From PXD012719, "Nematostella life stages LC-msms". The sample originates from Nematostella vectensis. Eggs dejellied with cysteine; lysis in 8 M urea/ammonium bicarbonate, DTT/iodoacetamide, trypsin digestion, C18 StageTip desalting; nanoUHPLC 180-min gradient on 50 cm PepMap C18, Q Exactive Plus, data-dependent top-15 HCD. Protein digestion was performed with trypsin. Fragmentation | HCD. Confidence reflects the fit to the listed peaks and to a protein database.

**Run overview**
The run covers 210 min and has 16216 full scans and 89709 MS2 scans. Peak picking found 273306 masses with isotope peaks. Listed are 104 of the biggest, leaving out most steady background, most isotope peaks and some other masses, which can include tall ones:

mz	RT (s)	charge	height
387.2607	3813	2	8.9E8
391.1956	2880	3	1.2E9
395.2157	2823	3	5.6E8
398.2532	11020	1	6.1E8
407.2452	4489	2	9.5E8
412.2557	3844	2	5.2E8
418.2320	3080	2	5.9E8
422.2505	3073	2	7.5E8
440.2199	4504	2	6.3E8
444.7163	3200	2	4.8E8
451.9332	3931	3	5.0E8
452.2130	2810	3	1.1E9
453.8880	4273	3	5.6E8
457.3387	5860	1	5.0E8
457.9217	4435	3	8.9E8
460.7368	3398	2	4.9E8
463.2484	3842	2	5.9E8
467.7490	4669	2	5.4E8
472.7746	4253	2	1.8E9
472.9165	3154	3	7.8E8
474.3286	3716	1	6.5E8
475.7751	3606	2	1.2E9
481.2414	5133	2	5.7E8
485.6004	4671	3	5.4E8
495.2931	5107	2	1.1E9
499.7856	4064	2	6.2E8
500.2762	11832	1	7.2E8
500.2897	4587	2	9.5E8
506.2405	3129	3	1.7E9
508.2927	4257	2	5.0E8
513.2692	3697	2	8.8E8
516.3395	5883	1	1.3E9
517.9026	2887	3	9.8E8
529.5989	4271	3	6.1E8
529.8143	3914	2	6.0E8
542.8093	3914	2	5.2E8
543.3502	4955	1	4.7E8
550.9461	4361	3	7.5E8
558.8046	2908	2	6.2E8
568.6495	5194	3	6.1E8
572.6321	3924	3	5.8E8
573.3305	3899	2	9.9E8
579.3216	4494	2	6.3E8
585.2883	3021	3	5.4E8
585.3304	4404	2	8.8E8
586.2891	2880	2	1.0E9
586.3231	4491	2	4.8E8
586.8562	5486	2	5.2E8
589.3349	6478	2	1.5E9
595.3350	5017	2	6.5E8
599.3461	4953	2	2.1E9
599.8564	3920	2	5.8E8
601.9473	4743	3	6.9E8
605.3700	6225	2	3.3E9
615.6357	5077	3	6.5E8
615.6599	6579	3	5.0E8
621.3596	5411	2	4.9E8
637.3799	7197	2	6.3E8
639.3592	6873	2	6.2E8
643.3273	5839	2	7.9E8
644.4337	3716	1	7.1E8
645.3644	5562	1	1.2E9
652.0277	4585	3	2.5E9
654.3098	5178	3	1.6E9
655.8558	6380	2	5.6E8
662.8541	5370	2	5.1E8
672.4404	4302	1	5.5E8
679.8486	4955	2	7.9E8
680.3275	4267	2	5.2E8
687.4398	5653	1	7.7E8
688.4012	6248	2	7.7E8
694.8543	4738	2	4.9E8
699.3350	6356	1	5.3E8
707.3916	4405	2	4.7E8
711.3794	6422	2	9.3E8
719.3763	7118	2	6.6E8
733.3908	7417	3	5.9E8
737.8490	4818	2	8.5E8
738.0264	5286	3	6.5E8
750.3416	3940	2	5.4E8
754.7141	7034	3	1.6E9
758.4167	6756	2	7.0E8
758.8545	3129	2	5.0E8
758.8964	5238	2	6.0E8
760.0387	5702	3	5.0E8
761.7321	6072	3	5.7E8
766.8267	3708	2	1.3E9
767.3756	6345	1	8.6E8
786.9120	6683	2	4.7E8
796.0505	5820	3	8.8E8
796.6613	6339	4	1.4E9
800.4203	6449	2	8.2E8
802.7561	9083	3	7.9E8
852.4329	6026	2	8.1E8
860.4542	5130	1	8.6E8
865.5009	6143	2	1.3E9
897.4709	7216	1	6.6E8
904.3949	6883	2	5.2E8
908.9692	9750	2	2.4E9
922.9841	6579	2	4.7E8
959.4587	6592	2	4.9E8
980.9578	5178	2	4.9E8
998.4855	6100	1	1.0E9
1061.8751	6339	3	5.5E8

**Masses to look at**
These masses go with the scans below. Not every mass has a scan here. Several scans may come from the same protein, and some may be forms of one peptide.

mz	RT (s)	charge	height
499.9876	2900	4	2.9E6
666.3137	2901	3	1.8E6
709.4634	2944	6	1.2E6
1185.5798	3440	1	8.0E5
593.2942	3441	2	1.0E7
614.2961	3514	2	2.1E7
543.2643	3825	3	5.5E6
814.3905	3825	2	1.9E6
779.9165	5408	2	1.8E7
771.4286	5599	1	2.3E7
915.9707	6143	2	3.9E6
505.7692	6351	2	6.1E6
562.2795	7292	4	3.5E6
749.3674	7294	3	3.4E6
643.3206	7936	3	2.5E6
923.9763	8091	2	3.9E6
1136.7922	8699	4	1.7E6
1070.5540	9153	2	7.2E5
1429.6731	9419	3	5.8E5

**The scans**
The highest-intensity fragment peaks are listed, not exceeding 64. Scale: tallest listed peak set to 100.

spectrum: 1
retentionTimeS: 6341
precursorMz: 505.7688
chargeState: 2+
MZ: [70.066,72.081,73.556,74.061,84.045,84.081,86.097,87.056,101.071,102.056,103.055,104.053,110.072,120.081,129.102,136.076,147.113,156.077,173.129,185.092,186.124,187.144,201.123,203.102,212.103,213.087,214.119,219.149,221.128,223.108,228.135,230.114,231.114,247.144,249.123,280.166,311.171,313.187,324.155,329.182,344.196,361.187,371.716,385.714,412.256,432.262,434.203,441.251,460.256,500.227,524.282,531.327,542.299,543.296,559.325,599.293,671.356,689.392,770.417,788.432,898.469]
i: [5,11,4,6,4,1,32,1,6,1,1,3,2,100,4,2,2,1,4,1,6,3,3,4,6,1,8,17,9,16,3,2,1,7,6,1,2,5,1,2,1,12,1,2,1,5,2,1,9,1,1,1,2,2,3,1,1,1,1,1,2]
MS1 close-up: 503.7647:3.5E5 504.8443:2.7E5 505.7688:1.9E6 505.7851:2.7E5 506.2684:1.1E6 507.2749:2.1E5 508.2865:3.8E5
Suggested sequence: unidentified

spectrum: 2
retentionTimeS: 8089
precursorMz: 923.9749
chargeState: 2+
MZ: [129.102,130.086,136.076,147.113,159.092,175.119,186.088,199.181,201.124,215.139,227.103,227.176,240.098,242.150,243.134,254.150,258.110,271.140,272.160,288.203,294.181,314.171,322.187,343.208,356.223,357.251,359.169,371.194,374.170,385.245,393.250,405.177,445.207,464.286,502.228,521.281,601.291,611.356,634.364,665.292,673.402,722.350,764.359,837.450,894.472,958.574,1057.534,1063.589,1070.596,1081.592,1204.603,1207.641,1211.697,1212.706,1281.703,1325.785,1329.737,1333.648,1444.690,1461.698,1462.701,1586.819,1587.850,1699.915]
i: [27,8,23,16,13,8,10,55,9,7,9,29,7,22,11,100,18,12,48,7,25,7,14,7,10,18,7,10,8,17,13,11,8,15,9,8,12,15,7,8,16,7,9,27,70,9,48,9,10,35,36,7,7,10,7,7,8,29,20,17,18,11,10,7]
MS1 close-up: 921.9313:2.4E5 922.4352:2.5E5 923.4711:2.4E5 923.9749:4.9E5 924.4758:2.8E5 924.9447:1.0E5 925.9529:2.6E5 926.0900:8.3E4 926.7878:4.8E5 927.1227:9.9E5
Suggested sequence: ASLIQEFYGPEFAVFK picked at isotope +1
P(correct): 0.99
Alternatives: none close
Interpreted peaks:
  129.102 y1-H2O
  130.086 y1-NH3
  136.076 Imm-Y
  147.113 y1
  199.181 LI-CO internal
  201.124 SL internal
  227.103 PE internal
  227.176 LI internal
  240.098 QE-H2O internal
  242.150 IQ internal
  254.150 b3-H2O
  258.110 QE internal
  272.160 b3
  294.181 y2
  357.251 a4
  371.194 IQE internal
  374.170 PEF internal
  385.245 b4
  393.250 y3
  405.177 QEF internal
  445.207 PEFA internal
  464.286 y4
  611.356 y5
  722.350 y12-H2O++
  837.450 y7
  894.472 y8
  1057.534 y9
  1204.603 y10
  1333.648 y11
  1444.690 y12-NH3
  1461.698 y12
  1462.701 y12 isotope

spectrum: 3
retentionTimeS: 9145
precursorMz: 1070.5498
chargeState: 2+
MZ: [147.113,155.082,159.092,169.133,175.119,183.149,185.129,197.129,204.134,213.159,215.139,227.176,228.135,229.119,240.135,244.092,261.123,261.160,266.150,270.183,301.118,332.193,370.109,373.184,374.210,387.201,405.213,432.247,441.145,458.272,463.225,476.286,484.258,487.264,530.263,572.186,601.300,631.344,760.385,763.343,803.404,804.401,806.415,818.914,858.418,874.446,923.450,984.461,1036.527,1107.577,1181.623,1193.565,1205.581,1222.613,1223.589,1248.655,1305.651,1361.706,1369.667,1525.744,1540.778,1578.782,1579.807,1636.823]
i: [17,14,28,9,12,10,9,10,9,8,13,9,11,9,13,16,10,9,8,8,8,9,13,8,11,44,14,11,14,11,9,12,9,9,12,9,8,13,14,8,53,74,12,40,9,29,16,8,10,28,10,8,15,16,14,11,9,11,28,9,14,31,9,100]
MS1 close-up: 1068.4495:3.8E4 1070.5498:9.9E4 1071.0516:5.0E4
Suggested sequence: LGVSFPGLFDALYEAQDLGK
P(correct): 0.99
Alternatives: none close
Interpreted peaks:
  147.113 y1
  204.134 y2
  270.183 b3
  432.247 y4
  530.263 PGLFD internal
  601.300 PGLFDA internal
  631.344 y6
  760.385 y7
  818.914 y15++
  923.450 y8
  1036.527 y9
  1107.577 y10
  1205.581 y11-NH3
  1369.667 y12
  1636.823 y15

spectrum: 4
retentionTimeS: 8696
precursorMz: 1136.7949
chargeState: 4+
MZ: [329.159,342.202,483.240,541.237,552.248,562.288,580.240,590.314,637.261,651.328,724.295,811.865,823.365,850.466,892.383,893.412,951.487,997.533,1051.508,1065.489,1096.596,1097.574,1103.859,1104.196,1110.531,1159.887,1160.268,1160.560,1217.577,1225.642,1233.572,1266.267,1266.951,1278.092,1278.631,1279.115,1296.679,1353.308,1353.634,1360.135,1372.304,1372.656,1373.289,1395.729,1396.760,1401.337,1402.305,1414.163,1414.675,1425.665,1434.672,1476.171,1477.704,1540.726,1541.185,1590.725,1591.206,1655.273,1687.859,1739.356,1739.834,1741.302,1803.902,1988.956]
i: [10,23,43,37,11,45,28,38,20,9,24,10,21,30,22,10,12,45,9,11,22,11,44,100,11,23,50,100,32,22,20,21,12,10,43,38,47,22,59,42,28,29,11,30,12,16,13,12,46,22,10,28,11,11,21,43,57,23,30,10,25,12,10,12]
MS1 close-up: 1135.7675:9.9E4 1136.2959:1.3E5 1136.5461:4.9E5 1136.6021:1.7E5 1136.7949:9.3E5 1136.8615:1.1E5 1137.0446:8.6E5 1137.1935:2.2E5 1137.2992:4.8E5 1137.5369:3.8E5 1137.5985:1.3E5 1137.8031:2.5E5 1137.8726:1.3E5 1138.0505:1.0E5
Suggested sequence: LEVSGPYFGDPAPPC(cam)KPGPC(cam)WQLWDYEVAEVFFLGEKEK picked at isotope +2
P(correct): 0.85
Alternatives: something else (0.15)
Interpreted peaks:
  342.202 b3
  483.240 PPC(cam)K internal
  580.240 PYFGD internal
  590.314 y5
  651.328 PAPPC(cam)K internal
  850.466 y7
  997.533 y8
  1051.508 y17++
  1065.489 b10
  1096.596 y9
  1103.859 y27+++
  1104.196 y27+++ isotope
  1159.887 y29+++
  1225.642 y10
  1233.572 b12
  1266.267 y32+++
  1296.679 y11
  1395.729 y12
  1414.163 y23++
  1414.675 y23++ isotope
  1655.273 y27++
  1687.859 y14
  1739.356 y29++
  1988.956 y16

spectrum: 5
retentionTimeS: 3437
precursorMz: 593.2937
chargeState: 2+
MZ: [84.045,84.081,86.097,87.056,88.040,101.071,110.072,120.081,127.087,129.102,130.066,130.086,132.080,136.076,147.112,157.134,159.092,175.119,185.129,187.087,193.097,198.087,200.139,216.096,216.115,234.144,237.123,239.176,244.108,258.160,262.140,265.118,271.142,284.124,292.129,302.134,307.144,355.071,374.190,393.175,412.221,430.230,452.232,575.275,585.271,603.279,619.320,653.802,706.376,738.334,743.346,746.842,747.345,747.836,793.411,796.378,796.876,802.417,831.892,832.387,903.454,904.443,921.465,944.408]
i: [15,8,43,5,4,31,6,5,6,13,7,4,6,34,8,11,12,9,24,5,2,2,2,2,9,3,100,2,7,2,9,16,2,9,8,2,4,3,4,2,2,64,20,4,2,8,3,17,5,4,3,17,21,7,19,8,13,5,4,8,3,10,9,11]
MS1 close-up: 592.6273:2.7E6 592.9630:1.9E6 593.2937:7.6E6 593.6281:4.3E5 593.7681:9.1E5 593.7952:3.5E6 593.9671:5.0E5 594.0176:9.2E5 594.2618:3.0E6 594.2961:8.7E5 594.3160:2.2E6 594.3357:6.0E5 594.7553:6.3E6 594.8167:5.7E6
Suggested sequence: TYQSLYPADK
P(correct): 0.99
Alternatives: none close
Interpreted peaks:
  84.045 Imm-Q-NH3
  84.081 Imm-K-NH3
  86.097 Imm-L/I
  88.040 Imm-D
  101.071 Imm-Q
  129.102 y1-H2O
  130.086 y1-NH3
  136.076 Imm-Y
  147.112 y1
  198.087 QS-H2O internal
  216.096 QS internal
  237.123 a2
  262.140 y2
  265.118 b2
  284.124 PAD internal
  292.129 YQ internal
  393.175 b3
  412.221 y4-H2O
  430.230 y4
  452.232 y8-H2O++
  575.275 b5-H2O
  706.376 y6
  793.411 y7
  903.454 y8-H2O
  904.443 y8-NH3
  921.465 y8

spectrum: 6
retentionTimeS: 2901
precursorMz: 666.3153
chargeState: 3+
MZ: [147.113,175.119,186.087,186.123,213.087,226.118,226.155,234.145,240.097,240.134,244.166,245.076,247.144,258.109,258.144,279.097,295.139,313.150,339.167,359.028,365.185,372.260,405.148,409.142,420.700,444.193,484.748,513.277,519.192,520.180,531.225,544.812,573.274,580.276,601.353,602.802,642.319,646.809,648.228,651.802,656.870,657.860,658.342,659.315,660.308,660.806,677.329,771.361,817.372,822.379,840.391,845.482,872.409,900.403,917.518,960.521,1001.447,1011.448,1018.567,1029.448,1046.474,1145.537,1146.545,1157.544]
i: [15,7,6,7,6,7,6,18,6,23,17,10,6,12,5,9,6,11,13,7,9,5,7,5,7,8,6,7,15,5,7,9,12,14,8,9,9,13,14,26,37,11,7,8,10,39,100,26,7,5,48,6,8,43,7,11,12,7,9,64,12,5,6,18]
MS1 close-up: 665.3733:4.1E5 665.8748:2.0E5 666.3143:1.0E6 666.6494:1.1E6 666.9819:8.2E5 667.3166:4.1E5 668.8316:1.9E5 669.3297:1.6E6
Suggested sequence: AAVRDEEEEKYPSQMSK
P(correct): 0.99
Alternatives: none close
Interpreted peaks:
  147.113 y1
  234.145 y2
  240.134 EK-H2O internal
  245.076 DE internal
  258.144 EK internal
  313.150 b6-NH3++
  339.167 y6++
  365.185 y3
  420.700 y7++
  444.193 PSQM internal
  484.748 y8++
  513.277 b5
  531.225 PSQMS internal
  580.276 y5
  642.319 b6
  651.802 b11-H2O++
  659.315 y6-H2O
  660.308 parent-H2O+++
  660.806 b11++
  677.329 y6
  771.361 b7
  822.379 y7-H2O
  840.391 y7
  872.409 a8
  900.403 b8
  1001.447 a9
  1029.448 b9
  1157.544 b10

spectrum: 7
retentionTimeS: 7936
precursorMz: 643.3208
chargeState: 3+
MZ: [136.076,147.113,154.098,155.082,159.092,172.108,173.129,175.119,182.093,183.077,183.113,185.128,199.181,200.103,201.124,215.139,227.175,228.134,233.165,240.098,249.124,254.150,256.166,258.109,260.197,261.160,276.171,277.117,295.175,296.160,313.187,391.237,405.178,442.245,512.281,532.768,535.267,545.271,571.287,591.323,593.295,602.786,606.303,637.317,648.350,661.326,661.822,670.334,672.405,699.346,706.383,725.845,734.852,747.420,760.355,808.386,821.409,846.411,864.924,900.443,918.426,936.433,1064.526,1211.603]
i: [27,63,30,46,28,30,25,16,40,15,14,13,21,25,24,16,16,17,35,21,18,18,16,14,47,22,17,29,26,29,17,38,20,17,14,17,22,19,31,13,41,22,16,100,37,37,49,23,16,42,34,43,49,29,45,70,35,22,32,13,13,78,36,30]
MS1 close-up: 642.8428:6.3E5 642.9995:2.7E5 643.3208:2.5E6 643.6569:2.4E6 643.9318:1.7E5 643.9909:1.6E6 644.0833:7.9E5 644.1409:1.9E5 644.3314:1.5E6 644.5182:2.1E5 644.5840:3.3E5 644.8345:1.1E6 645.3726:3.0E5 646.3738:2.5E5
Suggested sequence: QALFEQFKDDLSDMLK
P(correct): 0.99
Alternatives: none close
Interpreted peaks:
  147.113 y1
  172.108 a2
  173.129 LS-CO internal
  182.093 b2-H2O
  183.077 b2-NH3
  183.113 LS-H2O internal
  185.128 AL internal
  200.103 b2
  201.124 LS internal
  233.165 LF-CO internal
  240.098 EQ-H2O internal
  249.124 FE-CO internal
  258.109 EQ internal
  260.197 y2
  261.160 LF internal
  276.171 FK internal
  277.117 FE internal
  295.175 b3-H2O
  296.160 b3-NH3
  313.187 b3
  391.237 y3
  405.178 FEQ internal
  442.245 b4-H2O
  532.768 y9++
  545.271 b9-H2O++
  571.287 b5-H2O
  593.295 y5
  602.786 b10-H2O++
  606.303 y10++
  637.317 parent-H2O+++
  661.326 y11-H2O++
  661.822 y11-NH3++
  670.334 y11++
  699.346 b6-H2O
  706.383 y6
  725.845 y12-H2O++
  734.852 y12++
  760.355 b13-H2O++
  808.386 y13++
  821.409 y7
  846.411 b7-H2O
  864.924 y14++
  900.443 y15++
  918.426 y8-H2O
  936.433 y8
  1064.526 y9
  1211.603 y10

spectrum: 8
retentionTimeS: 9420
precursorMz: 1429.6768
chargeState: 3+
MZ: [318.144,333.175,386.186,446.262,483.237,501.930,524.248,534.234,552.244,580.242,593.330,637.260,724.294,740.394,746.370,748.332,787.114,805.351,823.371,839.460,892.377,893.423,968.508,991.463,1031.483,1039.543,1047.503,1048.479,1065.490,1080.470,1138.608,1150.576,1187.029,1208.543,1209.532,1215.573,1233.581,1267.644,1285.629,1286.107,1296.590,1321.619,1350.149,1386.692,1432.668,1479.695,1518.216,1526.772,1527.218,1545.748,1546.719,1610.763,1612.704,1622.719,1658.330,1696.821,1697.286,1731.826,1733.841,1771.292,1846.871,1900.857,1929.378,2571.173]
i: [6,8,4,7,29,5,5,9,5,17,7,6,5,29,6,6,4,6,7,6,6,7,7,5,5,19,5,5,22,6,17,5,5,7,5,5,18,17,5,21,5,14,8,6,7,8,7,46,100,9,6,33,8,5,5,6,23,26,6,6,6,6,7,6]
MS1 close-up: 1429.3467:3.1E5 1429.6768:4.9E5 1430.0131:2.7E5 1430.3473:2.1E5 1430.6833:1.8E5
Suggested sequence: LEVSGPYFGDPAPPC(cam)KPGPC(cam)WQ(deam)LWDYEVAEVFFLGEK picked at isotope +1
P(correct): 0.90
Alternatives: none close
Interpreted peaks:
  318.144 GPY internal
  333.175 y3
  386.186 PC(cam)K internal
  446.262 y4
  483.237 PPC(cam)K internal
  580.242 PYFGD internal
  593.330 y5
  740.394 y6
  746.370 b7
  839.460 y7
  893.423 b8
  968.508 y8
  1039.543 y9
  1065.490 b10
  1138.608 y10
  1215.573 b12-H2O
  1233.581 b12
  1267.644 y11
  1286.107 y21++
  1350.149 y22++
  1518.216 y25-H2O++
  1527.218 y25++
  1545.748 y13
  1697.286 y29++
  1731.826 y14
  1900.857 y32++
  1929.378 y33++
  2571.173 y21

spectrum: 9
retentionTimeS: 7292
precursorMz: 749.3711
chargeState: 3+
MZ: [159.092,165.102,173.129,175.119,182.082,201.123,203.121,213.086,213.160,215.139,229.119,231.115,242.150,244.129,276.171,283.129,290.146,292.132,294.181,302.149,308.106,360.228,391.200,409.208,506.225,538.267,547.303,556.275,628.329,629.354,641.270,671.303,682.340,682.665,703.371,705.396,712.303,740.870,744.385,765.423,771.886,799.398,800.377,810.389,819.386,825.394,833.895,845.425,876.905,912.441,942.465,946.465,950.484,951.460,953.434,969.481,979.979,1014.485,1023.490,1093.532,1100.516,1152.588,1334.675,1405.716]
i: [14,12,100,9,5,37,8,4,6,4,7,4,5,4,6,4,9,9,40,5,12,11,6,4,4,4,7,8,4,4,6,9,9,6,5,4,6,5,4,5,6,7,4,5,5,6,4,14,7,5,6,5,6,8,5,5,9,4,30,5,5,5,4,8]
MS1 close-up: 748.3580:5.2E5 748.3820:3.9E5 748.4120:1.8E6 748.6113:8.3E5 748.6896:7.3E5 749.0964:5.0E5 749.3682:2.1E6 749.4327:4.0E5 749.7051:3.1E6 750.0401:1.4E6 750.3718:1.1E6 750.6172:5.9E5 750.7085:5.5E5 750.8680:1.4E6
Suggested sequence: SLSGPDFHALQFFKDFDFK
P(correct): 0.99
Alternatives: none close
Interpreted peaks:
  173.129 a2
  201.123 b2
  213.086 PD internal
  242.150 LQ internal
  244.129 KD internal
  276.171 y2-H2O
  294.181 y2
  391.200 y3-H2O
  409.208 y3
  506.225 KDFD internal
  538.267 y4-H2O
  556.275 y4
  671.303 y5
  682.665 y17+++
  771.886 y12++
  799.398 y6
  845.425 y13++
  942.465 y15-H2O++
  946.465 y7
  951.460 y15++
  979.979 y16++
  1014.485 y17-H2O++
  1023.490 y17++
  1093.532 y8
  1334.675 y10
  1405.716 y11

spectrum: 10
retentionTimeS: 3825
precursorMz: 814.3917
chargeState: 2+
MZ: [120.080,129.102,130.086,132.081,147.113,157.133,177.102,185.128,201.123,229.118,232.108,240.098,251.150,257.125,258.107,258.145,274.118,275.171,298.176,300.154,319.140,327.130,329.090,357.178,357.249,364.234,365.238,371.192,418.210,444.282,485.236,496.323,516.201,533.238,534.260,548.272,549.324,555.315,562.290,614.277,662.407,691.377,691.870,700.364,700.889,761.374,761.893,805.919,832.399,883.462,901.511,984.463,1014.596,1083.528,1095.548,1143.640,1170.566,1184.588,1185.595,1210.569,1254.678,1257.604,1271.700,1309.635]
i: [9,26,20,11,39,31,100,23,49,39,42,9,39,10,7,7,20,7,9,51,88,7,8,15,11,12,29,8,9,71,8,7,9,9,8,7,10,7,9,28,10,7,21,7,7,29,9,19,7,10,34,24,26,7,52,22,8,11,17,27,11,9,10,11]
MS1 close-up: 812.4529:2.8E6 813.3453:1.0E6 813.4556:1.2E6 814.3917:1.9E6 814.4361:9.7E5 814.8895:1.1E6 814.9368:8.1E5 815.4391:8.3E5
Suggested sequence: ALDASSVDEEDHLVK
P(correct): 0.99
Alternatives: none close
Interpreted peaks:
  129.102 y1-H2O
  130.086 y1-NH3
  147.113 y1
  157.133 a2
  185.128 b2
  300.154 b3
  371.192 b4
  496.323 y4
  984.463 y8
  1083.528 y9
  1170.566 y10
  1257.604 y11

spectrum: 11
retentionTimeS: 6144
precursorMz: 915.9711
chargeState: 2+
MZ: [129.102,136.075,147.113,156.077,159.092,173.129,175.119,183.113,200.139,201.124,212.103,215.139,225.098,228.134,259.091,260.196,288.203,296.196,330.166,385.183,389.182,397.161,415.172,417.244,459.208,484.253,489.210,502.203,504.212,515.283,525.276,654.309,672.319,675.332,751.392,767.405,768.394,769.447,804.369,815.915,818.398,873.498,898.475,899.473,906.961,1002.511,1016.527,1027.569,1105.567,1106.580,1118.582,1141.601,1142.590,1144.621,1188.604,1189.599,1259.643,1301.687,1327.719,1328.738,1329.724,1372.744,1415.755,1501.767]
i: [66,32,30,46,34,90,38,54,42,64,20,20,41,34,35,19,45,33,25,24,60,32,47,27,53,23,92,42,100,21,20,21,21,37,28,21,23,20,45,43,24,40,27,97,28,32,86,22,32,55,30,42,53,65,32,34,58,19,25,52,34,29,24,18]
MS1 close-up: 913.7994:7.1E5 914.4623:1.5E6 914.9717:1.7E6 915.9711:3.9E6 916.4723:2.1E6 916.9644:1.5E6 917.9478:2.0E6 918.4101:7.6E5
Suggested sequence: DKGVEIWALGVGDEVSR picked at isotope +1
P(correct): 0.75
Alternatives: something else (0.25)
Interpreted peaks:
  159.092 Imm-W
  175.119 y1
  818.398 y8
  899.473 b8
  906.961 parent-NH3++
  1002.511 y10
  1188.604 y11
  1189.599 y11 isotope
  1301.687 y12

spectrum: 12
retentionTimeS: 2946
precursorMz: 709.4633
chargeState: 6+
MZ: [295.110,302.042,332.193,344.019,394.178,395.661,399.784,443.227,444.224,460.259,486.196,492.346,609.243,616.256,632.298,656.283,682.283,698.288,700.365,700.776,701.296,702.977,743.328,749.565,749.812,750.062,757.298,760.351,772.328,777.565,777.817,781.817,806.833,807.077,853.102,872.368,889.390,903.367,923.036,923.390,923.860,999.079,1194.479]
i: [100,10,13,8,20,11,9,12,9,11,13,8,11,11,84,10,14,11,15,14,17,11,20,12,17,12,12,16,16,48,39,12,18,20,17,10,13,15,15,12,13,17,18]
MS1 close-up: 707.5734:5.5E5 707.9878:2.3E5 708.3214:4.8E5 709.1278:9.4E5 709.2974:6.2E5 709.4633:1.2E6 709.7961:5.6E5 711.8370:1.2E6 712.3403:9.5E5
Suggested sequence: YMVETSDQATQGGDHAEDHAHEGAPTHDDQEEQGDQNAK picked at isotope +3
P(correct): 0.60
Alternatives: something else (0.40)
Interpreted peaks:
  295.110 b2
  332.193 y3
  394.178 b3
  443.227 y4-NH3
  460.259 y4
  632.298 y6
  743.328 y7-NH3
  757.298 y13++
  760.351 y7
  872.368 y8-NH3
  889.390 y8
  999.079 y28+++

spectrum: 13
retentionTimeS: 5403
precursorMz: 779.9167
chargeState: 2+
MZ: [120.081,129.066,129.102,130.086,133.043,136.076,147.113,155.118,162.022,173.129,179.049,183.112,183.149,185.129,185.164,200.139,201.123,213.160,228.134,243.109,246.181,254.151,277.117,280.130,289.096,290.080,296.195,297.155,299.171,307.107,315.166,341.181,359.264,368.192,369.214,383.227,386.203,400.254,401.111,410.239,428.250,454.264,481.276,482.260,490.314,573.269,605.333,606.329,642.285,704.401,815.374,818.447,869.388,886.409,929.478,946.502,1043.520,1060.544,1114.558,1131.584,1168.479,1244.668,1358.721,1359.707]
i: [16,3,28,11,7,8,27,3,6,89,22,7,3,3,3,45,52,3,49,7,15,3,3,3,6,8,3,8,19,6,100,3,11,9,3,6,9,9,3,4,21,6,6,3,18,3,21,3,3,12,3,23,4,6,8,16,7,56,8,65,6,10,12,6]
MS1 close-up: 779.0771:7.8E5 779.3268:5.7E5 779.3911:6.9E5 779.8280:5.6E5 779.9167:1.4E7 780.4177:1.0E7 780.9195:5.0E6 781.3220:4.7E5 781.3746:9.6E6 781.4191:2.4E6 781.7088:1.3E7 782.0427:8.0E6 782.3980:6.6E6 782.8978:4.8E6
Suggested sequence: SINLANQNVDMLVK
P(correct): 0.99
Alternatives: none close
Interpreted peaks:
  129.102 y1-H2O
  130.086 y1-NH3
  147.113 y1
  173.129 a2
  183.112 b2-H2O
  185.129 LA internal
  185.164 LV-CO internal
  200.139 IN-CO internal
  201.123 b2
  213.160 LV internal
  228.134 IN internal
  243.109 NQ internal
  246.181 y2
  297.155 b3-H2O
  299.171 NLA internal
  315.166 b3
  359.264 y3
  400.254 a4
  410.239 b4-H2O
  428.250 b4
  481.276 b5-H2O
  482.260 b5-NH3
  605.333 y5
  704.401 y6
  818.447 y7
  929.478 y8-NH3
  946.502 y8
  1043.520 y9-NH3
  1060.544 y9
  1114.558 y10-NH3
  1131.584 y10
  1244.668 y11
  1358.721 y12

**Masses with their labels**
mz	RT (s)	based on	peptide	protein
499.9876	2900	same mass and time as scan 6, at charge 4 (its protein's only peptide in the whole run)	AAVRDEEEEKYPSQMSK	WD40 repeat-containing protein SMU1 (A7S4D0) (rests on one peptide)
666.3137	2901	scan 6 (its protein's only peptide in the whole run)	AAVRDEEEEKYPSQMSK	WD40 repeat-containing protein SMU1 (A7S4D0) (rests on one peptide)
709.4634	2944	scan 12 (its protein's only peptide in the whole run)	YMVETSDQATQGGDHAEDHAHEGAPTHDDQEEQGDQNAK picked at isotope +3 (uncertain)	Matrin-type domain-containing protein (A7RJ77), if the peptide is right (rests on one peptide)
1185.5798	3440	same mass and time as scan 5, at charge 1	TYQSLYPADK	Uncharacterized protein (A7S9M0)
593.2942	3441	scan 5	TYQSLYPADK	Uncharacterized protein (A7S9M0)
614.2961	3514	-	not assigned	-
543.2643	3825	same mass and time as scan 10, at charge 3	ALDASSVDEEDHLVK	PUM-HD domain-containing protein (A7S171)
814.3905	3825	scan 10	ALDASSVDEEDHLVK	PUM-HD domain-containing protein (A7S171)
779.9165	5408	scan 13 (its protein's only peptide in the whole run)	SINLANQNVDMLVK	Matrin-type domain-containing protein (A7RJ77) (rests on one peptide)
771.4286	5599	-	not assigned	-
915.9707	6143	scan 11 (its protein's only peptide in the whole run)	DKGVEIWALGVGDEVSR picked at isotope +1 (uncertain)	VWFA domain-containing protein (A7TB95), if the peptide is right (rests on one peptide)
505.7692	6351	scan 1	not assigned	-
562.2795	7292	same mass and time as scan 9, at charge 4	SLSGPDFHALQFFKDFDFK	Uncharacterized protein (A7S9M0)
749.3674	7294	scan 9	SLSGPDFHALQFFKDFDFK	Uncharacterized protein (A7S9M0)
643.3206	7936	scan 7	QALFEQFKDDLSDMLK	PUM-HD domain-containing protein (A7S171)
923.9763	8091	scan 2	ASLIQEFYGPEFAVFK picked at isotope +1	PUM-HD domain-containing protein (A7S171)
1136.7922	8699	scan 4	LEVSGPYFGDPAPPC(cam)KPGPC(cam)WQLWDYEVAEVFFLGEKEK picked at isotope +2	Uncharacterized protein (A7S9M0)
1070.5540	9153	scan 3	LGVSFPGLFDALYEAQDLGK	Aminopeptidase NAALADL1 (A7RZU2)
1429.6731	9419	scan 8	LEVSGPYFGDPAPPC(cam)KPGPC(cam)WQ(deam)LWDYEVAEVFFLGEK picked at isotope +1	Uncharacterized protein (A7S9M0)

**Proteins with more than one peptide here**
- Scans 2, 7 and 10: 3 peptides of PUM-HD domain-containing protein (NEMVEDRAFT_v1g184407, A7S171). These scans cover residues 182-197, 255-270 and 521-535 of its 631 residues.
- Scans 4, 5, 8 and 9: 4 peptides of Uncharacterized protein (NEMVEDRAFT_v1g110064, A7S9M0). These scans cover residues 32-70 and 144-172 of its 189 residues.